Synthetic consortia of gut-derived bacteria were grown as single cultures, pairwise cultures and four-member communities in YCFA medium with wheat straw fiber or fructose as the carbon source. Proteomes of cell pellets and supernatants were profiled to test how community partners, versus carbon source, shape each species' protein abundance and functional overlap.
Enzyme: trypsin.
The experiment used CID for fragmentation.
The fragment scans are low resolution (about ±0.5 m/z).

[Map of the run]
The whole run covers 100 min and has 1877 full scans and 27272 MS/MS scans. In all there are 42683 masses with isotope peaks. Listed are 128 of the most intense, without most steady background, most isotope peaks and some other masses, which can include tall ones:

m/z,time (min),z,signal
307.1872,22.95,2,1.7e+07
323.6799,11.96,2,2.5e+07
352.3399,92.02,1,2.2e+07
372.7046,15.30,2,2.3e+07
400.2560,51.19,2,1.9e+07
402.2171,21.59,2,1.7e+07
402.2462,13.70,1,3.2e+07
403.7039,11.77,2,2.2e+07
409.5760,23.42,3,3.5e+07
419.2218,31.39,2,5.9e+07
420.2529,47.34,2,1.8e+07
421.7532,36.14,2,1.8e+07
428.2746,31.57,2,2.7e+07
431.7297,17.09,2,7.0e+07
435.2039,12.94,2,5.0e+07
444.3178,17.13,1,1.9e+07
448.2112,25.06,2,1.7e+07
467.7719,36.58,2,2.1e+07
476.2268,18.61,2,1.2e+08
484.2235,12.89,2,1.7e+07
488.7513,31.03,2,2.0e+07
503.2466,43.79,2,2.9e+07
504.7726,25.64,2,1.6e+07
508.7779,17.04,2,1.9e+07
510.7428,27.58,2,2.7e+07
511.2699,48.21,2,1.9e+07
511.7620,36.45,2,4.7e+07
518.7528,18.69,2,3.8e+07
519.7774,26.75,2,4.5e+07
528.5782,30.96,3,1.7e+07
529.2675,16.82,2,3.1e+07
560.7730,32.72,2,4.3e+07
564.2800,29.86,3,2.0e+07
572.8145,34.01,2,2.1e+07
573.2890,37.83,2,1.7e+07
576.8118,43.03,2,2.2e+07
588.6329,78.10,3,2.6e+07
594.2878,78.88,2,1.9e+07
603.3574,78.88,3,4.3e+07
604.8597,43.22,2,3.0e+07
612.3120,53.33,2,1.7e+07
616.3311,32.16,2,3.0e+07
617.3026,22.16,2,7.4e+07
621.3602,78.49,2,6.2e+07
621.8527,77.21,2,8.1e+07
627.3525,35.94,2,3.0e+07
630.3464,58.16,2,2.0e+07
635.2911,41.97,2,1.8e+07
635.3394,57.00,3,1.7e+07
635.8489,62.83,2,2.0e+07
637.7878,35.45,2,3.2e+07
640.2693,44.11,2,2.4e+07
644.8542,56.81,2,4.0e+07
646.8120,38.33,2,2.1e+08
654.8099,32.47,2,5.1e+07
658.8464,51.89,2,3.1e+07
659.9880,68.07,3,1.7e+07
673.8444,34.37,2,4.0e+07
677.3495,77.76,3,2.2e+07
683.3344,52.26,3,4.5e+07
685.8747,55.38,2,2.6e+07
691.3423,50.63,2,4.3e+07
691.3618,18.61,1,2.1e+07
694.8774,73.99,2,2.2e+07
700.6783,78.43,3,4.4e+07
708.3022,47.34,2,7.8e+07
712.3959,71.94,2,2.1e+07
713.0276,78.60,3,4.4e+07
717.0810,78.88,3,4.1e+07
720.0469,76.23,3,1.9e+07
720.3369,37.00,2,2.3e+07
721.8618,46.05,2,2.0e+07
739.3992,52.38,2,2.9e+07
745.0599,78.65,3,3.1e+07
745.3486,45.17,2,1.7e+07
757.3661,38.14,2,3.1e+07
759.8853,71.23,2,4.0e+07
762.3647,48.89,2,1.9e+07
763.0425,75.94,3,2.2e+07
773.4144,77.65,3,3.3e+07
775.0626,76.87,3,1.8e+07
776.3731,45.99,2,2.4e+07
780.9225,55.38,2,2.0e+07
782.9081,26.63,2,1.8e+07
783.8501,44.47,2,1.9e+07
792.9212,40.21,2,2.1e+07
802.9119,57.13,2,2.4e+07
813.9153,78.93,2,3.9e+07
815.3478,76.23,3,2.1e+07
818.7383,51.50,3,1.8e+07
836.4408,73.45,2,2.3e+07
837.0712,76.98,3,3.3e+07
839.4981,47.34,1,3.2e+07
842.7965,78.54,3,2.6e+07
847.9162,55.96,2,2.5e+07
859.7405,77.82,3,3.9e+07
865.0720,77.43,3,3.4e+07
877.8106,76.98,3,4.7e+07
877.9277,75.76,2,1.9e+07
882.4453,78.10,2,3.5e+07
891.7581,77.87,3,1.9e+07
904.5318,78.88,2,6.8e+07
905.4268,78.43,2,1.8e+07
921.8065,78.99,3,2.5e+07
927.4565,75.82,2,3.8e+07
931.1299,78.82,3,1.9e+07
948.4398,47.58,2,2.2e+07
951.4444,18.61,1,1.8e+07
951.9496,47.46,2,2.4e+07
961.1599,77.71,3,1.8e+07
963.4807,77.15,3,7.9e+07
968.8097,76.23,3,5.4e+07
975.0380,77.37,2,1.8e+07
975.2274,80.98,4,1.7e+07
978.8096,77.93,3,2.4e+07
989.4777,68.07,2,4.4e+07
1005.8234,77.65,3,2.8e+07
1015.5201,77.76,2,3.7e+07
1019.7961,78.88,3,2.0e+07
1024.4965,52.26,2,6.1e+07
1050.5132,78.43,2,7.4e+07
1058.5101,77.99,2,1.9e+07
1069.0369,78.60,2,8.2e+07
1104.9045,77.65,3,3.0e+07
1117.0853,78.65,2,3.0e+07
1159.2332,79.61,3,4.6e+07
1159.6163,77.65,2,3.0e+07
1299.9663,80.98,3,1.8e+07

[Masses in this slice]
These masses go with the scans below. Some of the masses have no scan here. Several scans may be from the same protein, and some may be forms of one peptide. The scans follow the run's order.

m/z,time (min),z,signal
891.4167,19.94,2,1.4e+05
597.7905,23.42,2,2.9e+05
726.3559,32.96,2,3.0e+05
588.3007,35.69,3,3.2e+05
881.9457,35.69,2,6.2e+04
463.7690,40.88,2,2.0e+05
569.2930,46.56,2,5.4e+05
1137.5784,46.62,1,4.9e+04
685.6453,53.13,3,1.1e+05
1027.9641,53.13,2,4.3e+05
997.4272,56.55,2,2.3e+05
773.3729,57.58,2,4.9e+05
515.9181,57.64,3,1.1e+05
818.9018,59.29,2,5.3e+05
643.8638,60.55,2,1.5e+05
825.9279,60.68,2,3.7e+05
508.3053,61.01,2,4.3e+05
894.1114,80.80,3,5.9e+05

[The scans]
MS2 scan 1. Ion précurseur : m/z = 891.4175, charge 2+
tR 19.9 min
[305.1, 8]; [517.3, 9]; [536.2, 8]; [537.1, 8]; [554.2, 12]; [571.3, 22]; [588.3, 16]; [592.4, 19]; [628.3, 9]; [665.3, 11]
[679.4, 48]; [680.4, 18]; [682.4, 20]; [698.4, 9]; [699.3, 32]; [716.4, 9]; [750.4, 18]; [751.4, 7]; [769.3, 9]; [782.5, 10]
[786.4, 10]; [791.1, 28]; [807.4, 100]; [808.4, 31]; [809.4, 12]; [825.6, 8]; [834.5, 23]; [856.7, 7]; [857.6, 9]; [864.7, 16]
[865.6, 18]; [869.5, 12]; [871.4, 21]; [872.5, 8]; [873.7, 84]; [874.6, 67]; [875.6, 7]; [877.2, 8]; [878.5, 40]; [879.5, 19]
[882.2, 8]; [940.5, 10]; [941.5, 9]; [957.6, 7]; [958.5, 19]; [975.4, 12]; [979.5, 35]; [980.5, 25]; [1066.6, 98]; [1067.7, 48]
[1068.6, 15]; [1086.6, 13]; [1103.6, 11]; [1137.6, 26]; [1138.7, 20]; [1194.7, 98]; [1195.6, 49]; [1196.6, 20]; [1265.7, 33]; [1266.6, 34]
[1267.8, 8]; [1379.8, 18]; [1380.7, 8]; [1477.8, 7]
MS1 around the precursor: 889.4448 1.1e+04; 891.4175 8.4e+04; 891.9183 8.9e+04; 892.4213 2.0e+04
Best candidate: NSSNNAGASTAGASSSLSAK
ID confidence: 0.99
Alternatives: none close
Peak assignments: y3 (305.1); y6 (592.4); y7 (679.4); y8 (750.4); y9 (807.4); y10 (878.5); y11 (979.5); y12 (1066.6); y13 (1137.6); y14 (1194.7); y15 (1265.7); y16 (1379.8); y18++ (791.1); y19++ (834.5); b5 (517.3); b6 (588.3); b8 (716.4); b11 (975.4); b13 (1103.6); b17 (1477.8); b6-NH3 (571.3); b7-NH3 (628.3); b8-H2O (698.4); b8-NH3 (699.3); b9-NH3 (786.4); b11-H2O (957.6); b11-NH3 (958.5); y7 isotope (680.4); y8 isotope (751.4); y9 isotope (808.4); y10 isotope (879.5); y11 isotope (980.5); y12 isotope (1067.7); y13 isotope (1138.7); y14 isotope (1195.6); y16 isotope (1380.7)

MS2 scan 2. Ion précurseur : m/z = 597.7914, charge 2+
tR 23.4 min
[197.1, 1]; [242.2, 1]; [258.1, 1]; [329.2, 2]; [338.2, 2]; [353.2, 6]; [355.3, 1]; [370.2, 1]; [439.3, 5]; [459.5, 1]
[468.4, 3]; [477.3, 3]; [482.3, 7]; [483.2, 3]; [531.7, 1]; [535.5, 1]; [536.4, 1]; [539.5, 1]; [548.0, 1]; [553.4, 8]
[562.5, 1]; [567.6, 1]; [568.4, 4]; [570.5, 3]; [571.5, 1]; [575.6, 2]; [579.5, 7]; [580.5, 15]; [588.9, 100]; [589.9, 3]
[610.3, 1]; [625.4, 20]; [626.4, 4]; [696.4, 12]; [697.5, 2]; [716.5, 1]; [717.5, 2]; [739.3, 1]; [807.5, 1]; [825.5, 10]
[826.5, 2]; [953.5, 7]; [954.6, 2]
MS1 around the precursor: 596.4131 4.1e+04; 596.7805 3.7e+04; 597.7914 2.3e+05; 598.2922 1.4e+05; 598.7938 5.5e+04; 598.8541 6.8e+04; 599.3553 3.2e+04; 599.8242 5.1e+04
Best candidate: QLQEAGETYR
ID confidence: 0.99
Alternatives: none close
Peak assignments: y2 (338.2); y3 (439.3); y4 (568.4); y5 (625.4); y6 (696.4); y7 (825.5); y8 (953.5); y8++ (477.3); b5 (570.5); y8-H2O++ (468.4); b3-NH3 (353.2); b4-NH3 (482.3); b5-NH3 (553.4); precursor-H2O++ (588.9); b4-NH3 isotope (483.2); b5 isotope (571.5); y5 isotope (626.4); y6 isotope (697.5); y7 isotope (826.5); y8 isotope (954.6)

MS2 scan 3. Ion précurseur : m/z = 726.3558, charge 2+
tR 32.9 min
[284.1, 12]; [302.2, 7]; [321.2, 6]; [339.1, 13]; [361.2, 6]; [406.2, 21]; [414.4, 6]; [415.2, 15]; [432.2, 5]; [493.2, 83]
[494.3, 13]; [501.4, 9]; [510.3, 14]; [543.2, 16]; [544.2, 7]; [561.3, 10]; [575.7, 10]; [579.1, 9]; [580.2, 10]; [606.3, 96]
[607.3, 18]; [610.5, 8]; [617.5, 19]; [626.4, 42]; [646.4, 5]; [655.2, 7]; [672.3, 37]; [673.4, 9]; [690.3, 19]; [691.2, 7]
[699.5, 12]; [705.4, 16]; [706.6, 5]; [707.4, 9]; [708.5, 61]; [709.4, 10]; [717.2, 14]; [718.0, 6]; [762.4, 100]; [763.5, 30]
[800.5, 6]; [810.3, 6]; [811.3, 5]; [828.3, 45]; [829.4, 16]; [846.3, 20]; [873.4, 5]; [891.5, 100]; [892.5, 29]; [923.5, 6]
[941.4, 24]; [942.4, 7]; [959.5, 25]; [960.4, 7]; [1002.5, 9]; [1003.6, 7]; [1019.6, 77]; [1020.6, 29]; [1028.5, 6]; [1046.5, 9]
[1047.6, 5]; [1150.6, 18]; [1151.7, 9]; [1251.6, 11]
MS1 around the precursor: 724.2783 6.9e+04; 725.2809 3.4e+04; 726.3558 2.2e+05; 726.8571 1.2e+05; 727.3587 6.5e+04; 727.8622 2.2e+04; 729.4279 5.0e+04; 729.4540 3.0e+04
Best candidate: EATMQEGVISSTAK
ID confidence: 0.99
Alternatives: none close
Peak assignments: y4 (406.2); y5 (493.2); y6 (606.3); y7 (705.4); y8 (762.4); y9 (891.5); y10 (1019.6); y10++ (510.3); y11 (1150.6); y11++ (575.7); y12 (1251.6); y12++ (626.4); b5 (561.3); b6 (690.3); b8 (846.3); b9 (959.5); b10 (1046.5); y9-H2O (873.4); y10-H2O++ (501.4); y12-H2O++ (617.5); b3-H2O (284.1); b4-H2O (415.2); b5-H2O (543.2); b6-H2O (672.3); b8-H2O (828.3); b9-H2O (941.4); b10-H2O (1028.5); precursor-H2O++ (717.2); y5 isotope (494.3); y6 isotope (607.3); b6-H2O isotope (673.4); b6 isotope (691.2); y8 isotope (763.5); b8-H2O isotope (829.4); y9 isotope (892.5); b9 isotope (960.4); y10 isotope (1020.6); b10 isotope (1047.6); y11 isotope (1151.7)

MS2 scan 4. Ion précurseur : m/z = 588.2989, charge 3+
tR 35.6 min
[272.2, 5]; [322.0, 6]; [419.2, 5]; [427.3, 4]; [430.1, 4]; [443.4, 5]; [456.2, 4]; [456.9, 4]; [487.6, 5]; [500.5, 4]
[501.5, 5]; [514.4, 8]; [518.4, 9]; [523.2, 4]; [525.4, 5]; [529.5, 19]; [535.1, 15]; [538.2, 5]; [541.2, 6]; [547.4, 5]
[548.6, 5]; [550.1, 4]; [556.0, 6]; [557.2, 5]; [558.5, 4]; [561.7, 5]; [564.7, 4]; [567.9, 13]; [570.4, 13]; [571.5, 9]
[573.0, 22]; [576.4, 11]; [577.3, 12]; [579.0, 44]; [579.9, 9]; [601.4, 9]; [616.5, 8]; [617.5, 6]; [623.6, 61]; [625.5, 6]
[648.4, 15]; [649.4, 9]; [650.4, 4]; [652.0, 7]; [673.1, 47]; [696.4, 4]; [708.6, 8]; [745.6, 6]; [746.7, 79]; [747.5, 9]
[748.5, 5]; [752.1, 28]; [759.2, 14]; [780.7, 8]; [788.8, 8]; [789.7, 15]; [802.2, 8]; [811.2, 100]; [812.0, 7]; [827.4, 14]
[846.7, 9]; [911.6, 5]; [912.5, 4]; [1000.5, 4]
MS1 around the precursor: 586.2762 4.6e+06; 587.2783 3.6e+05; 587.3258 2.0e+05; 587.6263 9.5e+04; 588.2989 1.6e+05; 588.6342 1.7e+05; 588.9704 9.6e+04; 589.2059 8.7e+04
Best candidate: AAEFVTSGDVPADKEVK
ID confidence: 0.99
Alternatives: none close
Peak assignments: y9 (1000.5); y10++ (529.5); y11++ (573.0); y12++ (623.6); y13++ (673.1); y14++ (746.7); y15++ (811.2); y16++ (846.7); b3 (272.2); b4 (419.2); b5 (518.4); b15++ (759.2); y15-H2O++ (802.2); b6-H2O or y5-NH3 (601.4)

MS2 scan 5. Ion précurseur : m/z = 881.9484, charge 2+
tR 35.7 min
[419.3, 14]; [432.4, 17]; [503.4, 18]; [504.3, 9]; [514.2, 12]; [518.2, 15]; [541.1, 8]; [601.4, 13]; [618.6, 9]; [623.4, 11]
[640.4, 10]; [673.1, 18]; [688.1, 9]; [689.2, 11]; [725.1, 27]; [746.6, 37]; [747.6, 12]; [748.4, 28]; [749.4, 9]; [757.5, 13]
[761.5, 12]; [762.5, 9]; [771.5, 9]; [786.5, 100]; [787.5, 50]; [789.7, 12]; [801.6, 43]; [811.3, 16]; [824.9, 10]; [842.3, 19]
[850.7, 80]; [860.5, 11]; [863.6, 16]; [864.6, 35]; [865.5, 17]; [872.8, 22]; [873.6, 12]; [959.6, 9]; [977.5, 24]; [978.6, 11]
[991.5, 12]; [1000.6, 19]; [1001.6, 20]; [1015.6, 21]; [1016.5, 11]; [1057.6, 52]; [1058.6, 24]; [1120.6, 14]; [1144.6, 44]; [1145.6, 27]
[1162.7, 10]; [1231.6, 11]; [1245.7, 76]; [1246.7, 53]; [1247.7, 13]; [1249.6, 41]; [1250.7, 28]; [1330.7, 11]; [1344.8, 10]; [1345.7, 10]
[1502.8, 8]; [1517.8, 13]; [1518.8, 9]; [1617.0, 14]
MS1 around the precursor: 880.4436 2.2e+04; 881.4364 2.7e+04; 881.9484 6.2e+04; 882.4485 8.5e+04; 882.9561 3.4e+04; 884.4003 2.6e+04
The same neutral mass as scan 4, at another charge and at about the same time. Recurring here: scan 4's b4, y9, y12++, y13++ and y14++.
Best candidate: AAEFVTSGDVPADKEVK
ID confidence: 0.99
Alternatives: none close
Peak assignments: y4 (503.4); y7 (786.5); y9 (1000.6); y10 (1057.6); y11 (1144.6); y12 (1245.7); y12++ (623.4); y13 (1344.8); y13++ (673.1); y14++ (746.6); b4 (419.3); b10 (977.5); b15 (1517.8); b16 (1617.0); b9-H2O (860.5); b10-H2O (959.6); b6-H2O or y5-NH3 (601.4); y7 isotope (787.5); b10 isotope (978.6); y10 isotope (1058.6); y12 isotope (1246.7); y13 isotope (1345.7); b15 isotope (1518.8)

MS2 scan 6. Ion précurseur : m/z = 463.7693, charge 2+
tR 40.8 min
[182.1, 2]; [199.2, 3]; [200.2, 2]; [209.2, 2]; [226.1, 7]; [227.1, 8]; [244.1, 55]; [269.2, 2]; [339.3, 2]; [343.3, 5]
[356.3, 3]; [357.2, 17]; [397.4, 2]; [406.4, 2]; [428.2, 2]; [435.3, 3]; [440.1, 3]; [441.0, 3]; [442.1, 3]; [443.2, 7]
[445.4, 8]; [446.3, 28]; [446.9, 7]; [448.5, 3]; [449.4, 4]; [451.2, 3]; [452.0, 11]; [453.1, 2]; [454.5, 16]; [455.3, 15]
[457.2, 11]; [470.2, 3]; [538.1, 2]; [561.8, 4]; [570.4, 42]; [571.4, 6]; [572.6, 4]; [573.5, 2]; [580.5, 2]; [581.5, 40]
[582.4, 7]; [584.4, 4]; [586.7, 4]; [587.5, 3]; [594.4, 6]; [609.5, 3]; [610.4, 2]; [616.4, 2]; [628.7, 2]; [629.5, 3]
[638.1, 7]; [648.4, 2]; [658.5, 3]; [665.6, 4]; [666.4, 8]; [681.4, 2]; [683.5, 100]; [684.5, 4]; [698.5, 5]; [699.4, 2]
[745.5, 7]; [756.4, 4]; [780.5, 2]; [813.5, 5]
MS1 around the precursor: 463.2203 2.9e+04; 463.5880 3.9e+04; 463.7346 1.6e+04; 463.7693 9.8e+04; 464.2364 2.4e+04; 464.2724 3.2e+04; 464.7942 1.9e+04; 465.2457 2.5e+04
Best candidate: DQLLNVPK
ID confidence: 0.98
Alternatives: none close
Peak assignments: y3 (343.3); y4 (457.2); y5 (570.4); y6 (683.5); b3 (357.2); b5 (584.4); b7 (780.5); b2-NH3 (227.1); b3-H2O (339.3); b2 or y2 (244.1); b6-NH3 or y6-NH3 (666.4); precursor-H2O++ (454.5); y5 isotope (571.4); y6 isotope (684.5)

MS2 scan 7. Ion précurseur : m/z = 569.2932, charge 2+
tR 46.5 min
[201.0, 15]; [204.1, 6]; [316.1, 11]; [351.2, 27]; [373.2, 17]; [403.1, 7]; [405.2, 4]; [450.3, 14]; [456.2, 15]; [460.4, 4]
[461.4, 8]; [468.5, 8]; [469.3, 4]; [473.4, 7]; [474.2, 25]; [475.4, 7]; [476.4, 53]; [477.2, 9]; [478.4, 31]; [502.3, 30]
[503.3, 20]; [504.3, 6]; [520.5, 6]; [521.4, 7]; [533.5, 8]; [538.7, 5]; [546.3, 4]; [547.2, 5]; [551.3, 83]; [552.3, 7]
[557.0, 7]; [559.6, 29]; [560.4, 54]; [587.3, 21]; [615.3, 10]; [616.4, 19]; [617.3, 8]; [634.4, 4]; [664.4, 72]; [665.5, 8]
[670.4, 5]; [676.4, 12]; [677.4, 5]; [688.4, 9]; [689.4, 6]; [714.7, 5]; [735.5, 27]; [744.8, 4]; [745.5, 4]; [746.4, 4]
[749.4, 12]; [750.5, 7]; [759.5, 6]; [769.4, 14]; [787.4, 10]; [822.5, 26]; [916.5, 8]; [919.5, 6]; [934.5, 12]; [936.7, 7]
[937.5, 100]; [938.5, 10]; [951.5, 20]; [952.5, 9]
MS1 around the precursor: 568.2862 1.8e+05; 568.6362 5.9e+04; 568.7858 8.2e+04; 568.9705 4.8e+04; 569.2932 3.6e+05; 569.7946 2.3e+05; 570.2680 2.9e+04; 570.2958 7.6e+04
Best candidate: AEDSAITVFGK
ID confidence: 0.99
Alternatives: none close
Peak assignments: y2 (204.1); y3 (351.2); y4 (450.3); y5 (551.3); y6 (664.4); y7 (735.5); y8 (822.5); y9 (937.5); b2 (201.0); b3 (316.1); b4 (403.1); b5 (474.2); b6 (587.3); b7 (688.4); b8 (787.4); b9 (934.5); y9-H2O (919.5); b5-H2O (456.2); b7-H2O (670.4); b8-H2O (769.4); b9-H2O (916.5); a8 (759.5); precursor-H2O++ (560.4); b5 isotope (475.4); y5 isotope (552.3); y6 isotope (665.5); y9 isotope (938.5)

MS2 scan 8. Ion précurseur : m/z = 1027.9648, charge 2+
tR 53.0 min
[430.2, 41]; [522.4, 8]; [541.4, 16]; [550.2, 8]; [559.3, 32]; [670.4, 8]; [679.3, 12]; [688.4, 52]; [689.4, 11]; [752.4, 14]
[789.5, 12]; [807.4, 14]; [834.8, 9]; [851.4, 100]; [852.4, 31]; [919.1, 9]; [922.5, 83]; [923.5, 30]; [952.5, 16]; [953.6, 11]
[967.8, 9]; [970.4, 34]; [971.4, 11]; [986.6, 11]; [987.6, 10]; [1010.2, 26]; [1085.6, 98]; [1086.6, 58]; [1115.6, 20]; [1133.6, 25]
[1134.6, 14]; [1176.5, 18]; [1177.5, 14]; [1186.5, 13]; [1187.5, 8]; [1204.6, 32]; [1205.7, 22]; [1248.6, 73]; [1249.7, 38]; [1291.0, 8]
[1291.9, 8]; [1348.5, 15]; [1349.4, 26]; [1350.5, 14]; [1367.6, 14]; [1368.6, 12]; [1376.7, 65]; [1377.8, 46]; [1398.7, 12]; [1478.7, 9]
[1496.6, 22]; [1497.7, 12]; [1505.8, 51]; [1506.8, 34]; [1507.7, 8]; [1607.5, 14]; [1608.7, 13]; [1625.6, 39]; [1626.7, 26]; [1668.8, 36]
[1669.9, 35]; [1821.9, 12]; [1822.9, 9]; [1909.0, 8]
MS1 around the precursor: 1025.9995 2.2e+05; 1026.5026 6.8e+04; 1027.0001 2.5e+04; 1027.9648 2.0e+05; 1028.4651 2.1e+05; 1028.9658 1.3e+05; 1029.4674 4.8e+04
Best candidate: AESVYEQYYAYEEPVSK
ID confidence: 0.99
Alternatives: none close
Peak assignments: y4 (430.2); y5 (559.3); y6 (688.4); y7 (851.4); y8 (922.5); y9 (1085.6); y10 (1248.6); y11 (1376.7); y12 (1505.8); y13 (1668.8); y13++ (834.8); b5 (550.2); b6 (679.3); b7 (807.4); b8 (970.4); b9 (1133.6); b10 (1204.6); b11 (1367.6); b12 (1496.6); b13 (1625.6); b15 (1821.9); y5-H2O (541.4); y6-H2O (670.4); y15-H2O++ (919.1); b10-H2O (1186.5); b12-H2O (1478.7); a5 (522.4); y6 isotope (689.4); y7 isotope (852.4); y8 isotope (923.5); b8 isotope (971.4); y9 isotope (1086.6); b9 isotope (1134.6); b10 isotope (1205.7); y10 isotope (1249.7); b11 isotope (1368.6); y11 isotope (1377.8); b12 isotope (1497.7); y12 isotope (1506.8); b13 isotope (1626.7); y13 isotope (1669.9); b15 isotope (1822.9)

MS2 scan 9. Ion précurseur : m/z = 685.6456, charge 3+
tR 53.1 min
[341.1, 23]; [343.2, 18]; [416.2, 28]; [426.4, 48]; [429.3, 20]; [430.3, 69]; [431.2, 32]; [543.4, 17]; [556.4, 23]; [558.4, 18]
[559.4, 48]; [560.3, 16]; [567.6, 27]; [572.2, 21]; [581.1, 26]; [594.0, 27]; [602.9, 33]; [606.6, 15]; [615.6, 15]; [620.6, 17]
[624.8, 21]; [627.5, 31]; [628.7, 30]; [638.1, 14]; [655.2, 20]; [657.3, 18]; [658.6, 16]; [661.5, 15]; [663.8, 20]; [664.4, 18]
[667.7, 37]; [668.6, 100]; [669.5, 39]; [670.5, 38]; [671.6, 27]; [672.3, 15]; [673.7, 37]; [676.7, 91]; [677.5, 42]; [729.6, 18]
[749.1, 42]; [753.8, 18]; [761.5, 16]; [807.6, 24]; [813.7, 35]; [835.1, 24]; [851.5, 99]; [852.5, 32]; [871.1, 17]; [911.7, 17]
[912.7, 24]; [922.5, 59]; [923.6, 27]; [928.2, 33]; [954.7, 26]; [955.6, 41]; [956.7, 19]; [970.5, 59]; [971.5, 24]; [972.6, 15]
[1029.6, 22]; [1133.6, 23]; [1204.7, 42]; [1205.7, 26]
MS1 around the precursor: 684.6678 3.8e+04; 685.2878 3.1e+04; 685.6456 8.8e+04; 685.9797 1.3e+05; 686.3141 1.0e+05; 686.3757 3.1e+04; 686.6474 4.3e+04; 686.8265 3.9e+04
Same neutral mass as scan 8, at another charge and at about the same time. Shared peaks include that scan's b8, b9, b10, y4, y5, y7, y8 and y13++.
Best candidate: AESVYEQYYAYEEPVSK
ID confidence: 0.99
Alternatives: none close
Peak assignments: y4 (430.3); y5 (559.4); y7 (851.5); y7++ (426.4); y8 (922.5); y9++ (543.4); y10++ (624.8); y13++ (835.1); y15++ (928.2); b8 (970.5); b9 (1133.6); b9++ (567.6); b10 (1204.7); b10++ (602.9); b12++ (749.1); b13++ (813.7); b15++ (911.7); b9-H2O++ (558.4); b10-H2O++ (594.0); y5 isotope (560.3); y7 isotope (852.5); y8 isotope (923.6); b8 isotope (971.5); b10 isotope (1205.7)

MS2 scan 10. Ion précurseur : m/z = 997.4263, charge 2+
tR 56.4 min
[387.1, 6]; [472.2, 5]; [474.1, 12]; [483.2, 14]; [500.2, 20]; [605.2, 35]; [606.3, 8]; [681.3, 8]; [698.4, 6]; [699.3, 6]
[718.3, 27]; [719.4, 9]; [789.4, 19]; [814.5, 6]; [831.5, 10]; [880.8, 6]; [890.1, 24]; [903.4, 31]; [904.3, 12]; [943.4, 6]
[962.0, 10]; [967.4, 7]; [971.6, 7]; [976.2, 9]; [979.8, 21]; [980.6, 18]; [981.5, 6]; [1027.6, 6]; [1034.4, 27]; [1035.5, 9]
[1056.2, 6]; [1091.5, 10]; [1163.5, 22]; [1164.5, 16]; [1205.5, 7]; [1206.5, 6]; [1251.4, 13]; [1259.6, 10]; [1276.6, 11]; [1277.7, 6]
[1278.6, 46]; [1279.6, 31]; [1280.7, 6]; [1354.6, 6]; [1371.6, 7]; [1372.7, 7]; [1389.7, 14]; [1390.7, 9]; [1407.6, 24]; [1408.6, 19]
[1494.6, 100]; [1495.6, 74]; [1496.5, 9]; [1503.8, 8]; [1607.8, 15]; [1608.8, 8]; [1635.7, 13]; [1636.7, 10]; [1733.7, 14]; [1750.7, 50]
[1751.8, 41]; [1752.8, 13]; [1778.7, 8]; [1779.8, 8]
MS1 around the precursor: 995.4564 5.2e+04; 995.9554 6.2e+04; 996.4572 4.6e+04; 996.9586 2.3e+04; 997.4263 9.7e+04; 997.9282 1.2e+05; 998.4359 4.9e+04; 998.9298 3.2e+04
Best candidate: SQGNISEDEMNALMDDPK
ID confidence: 0.99
Alternatives: none close
Peak assignments: y4 (474.1); y5 (605.2); y6 (718.3); y7 (789.4); y8 (903.4); y9 (1034.4); y10 (1163.5); y11 (1278.6); y12 (1407.6); y13 (1494.6); y14 (1607.8); y16 (1778.7); y16++ (890.1); b4 (387.1); b5 (500.2); b8 (831.5); b10 (1091.5); b11 (1205.5); b12 (1276.6); b13 (1389.7); b15 (1635.7); b16 (1750.7); y16-H2O++ (880.8); b5-NH3 (483.2); b7-H2O (698.4); b7-NH3 (699.3); b8-NH3 (814.5); b9-NH3 (943.4); b12-NH3 (1259.6); b13-H2O (1371.6); b16-NH3 (1733.7); a5 (472.2); y5 isotope (606.3); y6 isotope (719.4); y8 isotope (904.3); y9 isotope (1035.5); y10 isotope (1164.5); b11 isotope (1206.5); b12 isotope (1277.7); y11 isotope (1279.6); b13 isotope (1390.7); y12 isotope (1408.6); y13 isotope (1495.6); y14 isotope (1608.8); b15 isotope (1636.7); b16 isotope (1751.8); y16 isotope (1779.8)

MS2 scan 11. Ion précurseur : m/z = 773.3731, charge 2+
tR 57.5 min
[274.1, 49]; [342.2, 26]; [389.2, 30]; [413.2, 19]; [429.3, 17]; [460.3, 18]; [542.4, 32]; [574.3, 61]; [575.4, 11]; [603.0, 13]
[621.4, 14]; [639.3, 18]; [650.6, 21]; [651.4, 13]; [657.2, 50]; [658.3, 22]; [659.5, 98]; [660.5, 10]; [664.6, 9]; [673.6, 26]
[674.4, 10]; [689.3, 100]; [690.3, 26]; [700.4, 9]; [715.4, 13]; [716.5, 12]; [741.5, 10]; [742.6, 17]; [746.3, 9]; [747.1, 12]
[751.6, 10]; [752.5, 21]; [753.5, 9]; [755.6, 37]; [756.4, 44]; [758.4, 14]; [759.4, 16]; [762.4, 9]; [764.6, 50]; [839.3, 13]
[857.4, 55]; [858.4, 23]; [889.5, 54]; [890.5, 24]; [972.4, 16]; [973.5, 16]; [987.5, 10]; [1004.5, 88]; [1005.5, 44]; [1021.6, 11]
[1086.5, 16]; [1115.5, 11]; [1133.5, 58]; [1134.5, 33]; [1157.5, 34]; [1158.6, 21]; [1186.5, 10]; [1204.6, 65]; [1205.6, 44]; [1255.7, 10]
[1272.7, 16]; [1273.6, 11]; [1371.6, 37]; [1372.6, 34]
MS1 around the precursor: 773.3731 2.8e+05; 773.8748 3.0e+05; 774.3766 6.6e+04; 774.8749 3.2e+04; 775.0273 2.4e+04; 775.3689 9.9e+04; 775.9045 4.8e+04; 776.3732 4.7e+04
Best candidate: DIIAEDLSDNADVR
ID confidence: 0.99
Alternatives: none close
Peak assignments: y2 (274.1); y3 (389.2); y4 (460.3); y5 (574.3); y6 (689.3); y8 (889.5); y9 (1004.5); y10 (1133.5); y11 (1204.6); y11++ (603.0); y12++ (659.5); b3 (342.2); b4 (413.2); b5 (542.4); b6 (657.2); b8 (857.4); b9 (972.4); b10 (1086.5); b11 (1157.5); b12 (1272.7); b13 (1371.6); y7-NH3 (759.4); y9-NH3 (987.5); y10-H2O (1115.5); y11-H2O (1186.5); b6-H2O (639.3); precursor-H2O++ (764.6); y5 isotope (575.4); b6 isotope (658.3); y6 isotope (690.3); b8 isotope (858.4); y8 isotope (890.5); y9 isotope (1005.5); y10 isotope (1134.5); b11 isotope (1158.6); y11 isotope (1205.6); b12 isotope (1273.6); b13 isotope (1372.6)

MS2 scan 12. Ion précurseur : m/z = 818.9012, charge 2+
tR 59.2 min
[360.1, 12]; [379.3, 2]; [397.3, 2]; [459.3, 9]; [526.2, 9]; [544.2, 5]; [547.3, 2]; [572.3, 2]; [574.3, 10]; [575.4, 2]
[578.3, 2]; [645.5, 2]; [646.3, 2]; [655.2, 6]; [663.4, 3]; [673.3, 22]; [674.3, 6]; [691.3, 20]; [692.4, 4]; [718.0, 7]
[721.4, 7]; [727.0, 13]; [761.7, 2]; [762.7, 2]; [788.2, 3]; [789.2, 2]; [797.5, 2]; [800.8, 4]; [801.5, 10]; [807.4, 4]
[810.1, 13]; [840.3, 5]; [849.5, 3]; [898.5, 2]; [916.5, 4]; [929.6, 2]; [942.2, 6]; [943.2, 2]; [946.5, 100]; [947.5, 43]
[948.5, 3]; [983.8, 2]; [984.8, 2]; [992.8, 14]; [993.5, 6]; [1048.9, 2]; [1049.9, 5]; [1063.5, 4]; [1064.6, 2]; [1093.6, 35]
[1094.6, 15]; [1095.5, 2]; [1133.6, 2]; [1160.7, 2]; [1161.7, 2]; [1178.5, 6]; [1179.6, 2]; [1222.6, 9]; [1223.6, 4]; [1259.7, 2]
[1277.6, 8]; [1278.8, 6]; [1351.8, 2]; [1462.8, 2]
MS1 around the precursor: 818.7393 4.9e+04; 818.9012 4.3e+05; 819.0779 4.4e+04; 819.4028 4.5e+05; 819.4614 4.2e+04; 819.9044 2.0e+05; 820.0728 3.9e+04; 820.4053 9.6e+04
Best candidate: LATEEFPQFDVGQR
ID confidence: 0.99
Alternatives: none close
Peak assignments: y3 (360.1); y4 (459.3); y5 (574.3); y6 (721.4); y7 (849.5); y8 (946.5); y9 (1093.6); y9++ (547.3); y10 (1222.6); y12++ (727.0); b5 (544.2); b6 (691.3); b8 (916.5); b9 (1063.5); b10 (1178.5); b11 (1277.6); b13 (1462.8); b4-H2O (397.3); b5-H2O (526.2); b6-H2O (673.3); b8-H2O (898.5); b11-H2O (1259.7); a6 (663.4); precursor-H2O++ (810.1); y5 isotope (575.4); b6 isotope (692.4); y8 isotope (947.5); b9 isotope (1064.6); y9 isotope (1094.6); b10 isotope (1179.6); y10 isotope (1223.6); b11 isotope (1278.8)

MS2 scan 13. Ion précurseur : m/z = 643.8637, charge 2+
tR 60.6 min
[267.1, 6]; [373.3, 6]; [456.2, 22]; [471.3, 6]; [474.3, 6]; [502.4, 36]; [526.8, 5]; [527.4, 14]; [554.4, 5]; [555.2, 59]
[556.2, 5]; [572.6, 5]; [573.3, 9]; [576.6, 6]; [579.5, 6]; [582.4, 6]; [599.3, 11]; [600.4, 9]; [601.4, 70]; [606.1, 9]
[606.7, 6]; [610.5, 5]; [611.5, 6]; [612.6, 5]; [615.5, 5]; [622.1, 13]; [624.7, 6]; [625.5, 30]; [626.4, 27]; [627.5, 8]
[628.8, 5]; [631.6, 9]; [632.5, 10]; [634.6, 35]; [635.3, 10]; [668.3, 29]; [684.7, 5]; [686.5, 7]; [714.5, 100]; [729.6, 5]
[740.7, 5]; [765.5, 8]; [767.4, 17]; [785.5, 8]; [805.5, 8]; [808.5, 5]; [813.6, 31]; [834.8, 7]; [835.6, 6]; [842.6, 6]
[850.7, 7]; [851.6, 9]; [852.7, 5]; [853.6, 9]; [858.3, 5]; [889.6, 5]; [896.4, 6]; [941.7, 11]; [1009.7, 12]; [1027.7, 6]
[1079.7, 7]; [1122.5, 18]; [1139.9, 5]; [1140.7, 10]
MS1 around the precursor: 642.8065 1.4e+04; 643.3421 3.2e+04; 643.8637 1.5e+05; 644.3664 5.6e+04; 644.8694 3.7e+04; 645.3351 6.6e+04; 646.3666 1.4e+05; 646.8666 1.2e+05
Best candidate: ESEQVIVELIK
ID confidence: 0.95
Alternatives: ESEQVIVELLK, probability 0.05
Peak assignments for the first candidate: y3 (373.3); y4 (502.4); y5 (601.4); y6 (714.5); y7 (813.6); y8 (941.7); y8++ (471.3); y10++ (579.5); b4 (474.3); b5 (573.3); b6 (686.5); b7 (785.5); b9 (1027.7); b10 (1140.7); b4-H2O (456.2); b5-H2O (555.2); b7-H2O (767.4); b8-H2O (896.4); precursor-H2O++ (634.6); b5-H2O isotope (556.2)

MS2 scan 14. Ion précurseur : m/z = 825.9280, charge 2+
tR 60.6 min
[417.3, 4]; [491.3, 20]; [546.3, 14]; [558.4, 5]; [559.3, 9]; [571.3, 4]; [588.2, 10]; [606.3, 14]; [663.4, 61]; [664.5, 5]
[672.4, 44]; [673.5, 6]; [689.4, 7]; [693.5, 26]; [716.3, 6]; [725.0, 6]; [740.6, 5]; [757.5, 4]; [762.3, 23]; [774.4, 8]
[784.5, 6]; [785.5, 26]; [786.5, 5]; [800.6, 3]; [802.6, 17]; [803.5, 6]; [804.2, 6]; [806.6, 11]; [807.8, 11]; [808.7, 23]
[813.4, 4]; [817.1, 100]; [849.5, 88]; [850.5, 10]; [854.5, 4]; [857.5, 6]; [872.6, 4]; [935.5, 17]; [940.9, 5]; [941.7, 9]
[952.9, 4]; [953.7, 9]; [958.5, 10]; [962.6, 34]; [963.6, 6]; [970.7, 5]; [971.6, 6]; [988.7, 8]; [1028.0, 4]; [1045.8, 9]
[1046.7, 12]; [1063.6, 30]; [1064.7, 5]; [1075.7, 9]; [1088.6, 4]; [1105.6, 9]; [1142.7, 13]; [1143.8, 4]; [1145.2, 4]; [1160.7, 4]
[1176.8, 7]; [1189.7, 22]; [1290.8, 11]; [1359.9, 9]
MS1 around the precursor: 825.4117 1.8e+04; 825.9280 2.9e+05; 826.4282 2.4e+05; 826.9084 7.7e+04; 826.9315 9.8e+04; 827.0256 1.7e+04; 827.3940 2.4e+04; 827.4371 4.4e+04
Best candidate: QYGINLISVGN[Deamidated]GTASR
ID confidence: 0.99
Alternatives: none close
Peak assignments: y5 (491.3); y6 (606.3); y7 (663.4); y9 (849.5); y10 (962.6); y11 (1075.7); y12 (1189.7); y14 (1359.9); b6 (689.4); b7 (802.6); b9 (988.7); b11 (1160.7); y4-NH3 (417.3); y6-H2O (588.2); b5-H2O (558.4); b5-NH3 (559.3); b6-NH3 (672.4); b7-H2O (784.5); b7-NH3 (785.5); b8-NH3 (872.6); b9-H2O (970.7); b9-NH3 (971.6); b11-H2O (1142.7); a7 (774.4); y8 or y15++ (762.3); precursor-H2O++ (817.1); y7 isotope (664.5); b6-NH3 isotope (673.5); b7-NH3 isotope (786.5); b7 isotope (803.5); y9 isotope (850.5); y10 isotope (963.6); b11-H2O isotope (1143.8)

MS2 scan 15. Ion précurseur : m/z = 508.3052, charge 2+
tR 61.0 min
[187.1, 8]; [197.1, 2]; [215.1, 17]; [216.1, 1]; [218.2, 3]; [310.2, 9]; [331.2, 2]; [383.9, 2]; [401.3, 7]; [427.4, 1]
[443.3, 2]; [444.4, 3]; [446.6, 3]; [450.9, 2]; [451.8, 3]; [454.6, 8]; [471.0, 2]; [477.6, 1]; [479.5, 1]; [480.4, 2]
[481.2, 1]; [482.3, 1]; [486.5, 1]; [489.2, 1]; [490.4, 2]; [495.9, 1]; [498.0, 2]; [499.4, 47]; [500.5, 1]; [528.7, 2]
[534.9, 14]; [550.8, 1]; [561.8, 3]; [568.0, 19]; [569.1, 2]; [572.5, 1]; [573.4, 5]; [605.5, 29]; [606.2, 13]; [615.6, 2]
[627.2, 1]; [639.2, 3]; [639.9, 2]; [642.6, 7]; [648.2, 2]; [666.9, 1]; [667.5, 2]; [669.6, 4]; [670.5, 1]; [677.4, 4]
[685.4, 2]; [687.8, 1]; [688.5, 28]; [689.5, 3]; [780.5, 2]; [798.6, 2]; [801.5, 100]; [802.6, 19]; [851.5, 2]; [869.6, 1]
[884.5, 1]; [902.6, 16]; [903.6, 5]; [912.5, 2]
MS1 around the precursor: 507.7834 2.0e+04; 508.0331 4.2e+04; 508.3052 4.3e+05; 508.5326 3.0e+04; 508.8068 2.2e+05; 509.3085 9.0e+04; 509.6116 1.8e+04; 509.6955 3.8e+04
Best candidate: ITIDELIAK
ID confidence: 0.99
Alternatives: none close
Peak assignments: y2 (218.2); y3 (331.2); y4 (444.4); y5 (573.4); y6 (688.5); y7 (801.5); y7++ (401.3); y8 (902.6); b2 (215.1); b4 (443.3); b6 (685.4); b7 (798.6); b2-H2O (197.1); b3-H2O (310.2); b6-H2O (667.5); a2 (187.1); precursor-H2O++ (499.4); y6 isotope (689.5); y7 isotope (802.6); y8 isotope (903.6)

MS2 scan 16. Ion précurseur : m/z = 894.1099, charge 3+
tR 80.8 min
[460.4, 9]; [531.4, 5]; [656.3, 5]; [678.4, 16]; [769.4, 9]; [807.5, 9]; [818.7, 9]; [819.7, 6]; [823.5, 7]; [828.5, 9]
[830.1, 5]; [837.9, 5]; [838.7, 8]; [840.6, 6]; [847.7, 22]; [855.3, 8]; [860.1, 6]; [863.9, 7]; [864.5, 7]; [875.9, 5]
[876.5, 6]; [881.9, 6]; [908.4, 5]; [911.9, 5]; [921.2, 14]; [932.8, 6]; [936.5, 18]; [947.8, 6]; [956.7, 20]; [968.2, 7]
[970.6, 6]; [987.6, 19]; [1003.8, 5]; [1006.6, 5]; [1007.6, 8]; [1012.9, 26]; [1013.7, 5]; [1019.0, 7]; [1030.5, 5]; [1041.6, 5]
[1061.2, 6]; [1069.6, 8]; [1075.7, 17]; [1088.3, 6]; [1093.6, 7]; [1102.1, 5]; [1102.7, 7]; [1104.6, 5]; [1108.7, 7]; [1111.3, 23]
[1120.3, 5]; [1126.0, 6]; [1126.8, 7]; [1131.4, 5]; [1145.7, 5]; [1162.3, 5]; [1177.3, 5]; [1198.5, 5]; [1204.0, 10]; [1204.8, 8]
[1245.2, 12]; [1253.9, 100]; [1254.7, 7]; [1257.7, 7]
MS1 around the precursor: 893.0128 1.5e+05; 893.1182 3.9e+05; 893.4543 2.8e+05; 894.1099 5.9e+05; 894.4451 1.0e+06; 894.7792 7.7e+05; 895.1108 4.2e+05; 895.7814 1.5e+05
Best candidate: DVLNTLLAFGNVDAETAEEFADAVR
ID confidence: 0.99
Alternatives: none close
Peak assignments: y4 (460.4); y5 (531.4); y6 (678.4); y7 (807.5); y8 (936.5); y9 (1007.6); y10 (1108.7); y15++ (818.7); y16++ (847.7); y17++ (921.2); y18++ (956.7); y19++ (1012.9); y20++ (1069.6); y22++ (1177.3); b6 (656.3); b7 (769.4); b8 (840.6); b9 (987.6); b12 (1257.7); b20++ (1075.7); b23++ (1204.0); b24++ (1253.9); b8-NH3 (823.5); b9-NH3 (970.6); b16-H2O++ (828.5); b21++ or y21-H2O++ (1111.3)

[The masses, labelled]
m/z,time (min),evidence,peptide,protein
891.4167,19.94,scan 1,NSSNNAGASTAGASSSLSAK,S1 motif domain-containing protein (A0A1M6AHX5)
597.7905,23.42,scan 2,QLQEAGETYR,Cyclic nucleotide-binding domain-containing protein (A0A1M5T8Y9)
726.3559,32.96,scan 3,EATMQEGVISSTAK,S1 motif domain-containing protein (A0A1M6AHX5)
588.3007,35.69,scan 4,AAEFVTSGDVPADKEVK,S1 motif domain-containing protein (A0A1M6AHX5)
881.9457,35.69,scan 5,AAEFVTSGDVPADKEVK,S1 motif domain-containing protein (A0A1M6AHX5)
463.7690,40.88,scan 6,DQLLNVPK,S1 motif domain-containing protein (A0A1M6AHX5)
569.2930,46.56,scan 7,AEDSAITVFGK,S1 motif domain-containing protein (A0A1M6AHX5)
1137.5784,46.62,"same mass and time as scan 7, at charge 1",AEDSAITVFGK,S1 motif domain-containing protein (A0A1M6AHX5)
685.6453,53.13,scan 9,AESVYEQYYAYEEPVSK,S1 motif domain-containing protein (A0A1M6AHX5)
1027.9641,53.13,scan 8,AESVYEQYYAYEEPVSK,S1 motif domain-containing protein (A0A1M6AHX5)
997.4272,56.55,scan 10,SQGNISEDEMNALMDDPK,Cyclic nucleotide-binding domain-containing protein (A0A1M5T8Y9)
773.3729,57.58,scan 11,DIIAEDLSDNADVR,S1 motif domain-containing protein (A0A1M6AHX5)
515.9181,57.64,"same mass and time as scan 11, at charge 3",DIIAEDLSDNADVR,S1 motif domain-containing protein (A0A1M6AHX5)
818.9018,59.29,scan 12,LATEEFPQFDVGQR,S1 motif domain-containing protein (A0A1M6AHX5)
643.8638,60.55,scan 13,ESEQVIVELIK,S1 motif domain-containing protein (A0A1M6AHX5)
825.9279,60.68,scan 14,QYGINLISVGN[Deamidated]GTASR,S1 motif domain-containing protein (A0A1M6AHX5)
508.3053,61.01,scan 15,ITIDELIAK,S1 motif domain-containing protein (A0A1M6AHX5)
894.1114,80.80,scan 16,DVLNTLLAFGNVDAETAEEFADAVR,Cyclic nucleotide-binding domain-containing protein (A0A1M5T8Y9)

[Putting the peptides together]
- Scans 1, 3, 4, 5, 6, 7, 8, 9, 11, 12, 13, 14 and 15: 11 peptides of S1 motif domain-containing protein (SAMN02745229_02969, A0A1M6AHX5, Butyrivibrio fibrisolvens). These scans cover residues 132-157, 168-181, 186-199, 203-219, 296-306, 372-398, 422-435, 528-535 and 665-684 of its 812 residues.
- Scans 2, 10 and 16: 3 peptides of Cyclic nucleotide-binding domain-containing protein (SAMN02745229_00521, A0A1M5T8Y9, Butyrivibrio fibrisolvens). These scans cover residues 112-121, 254-278 and 397-414 of its 703 residues.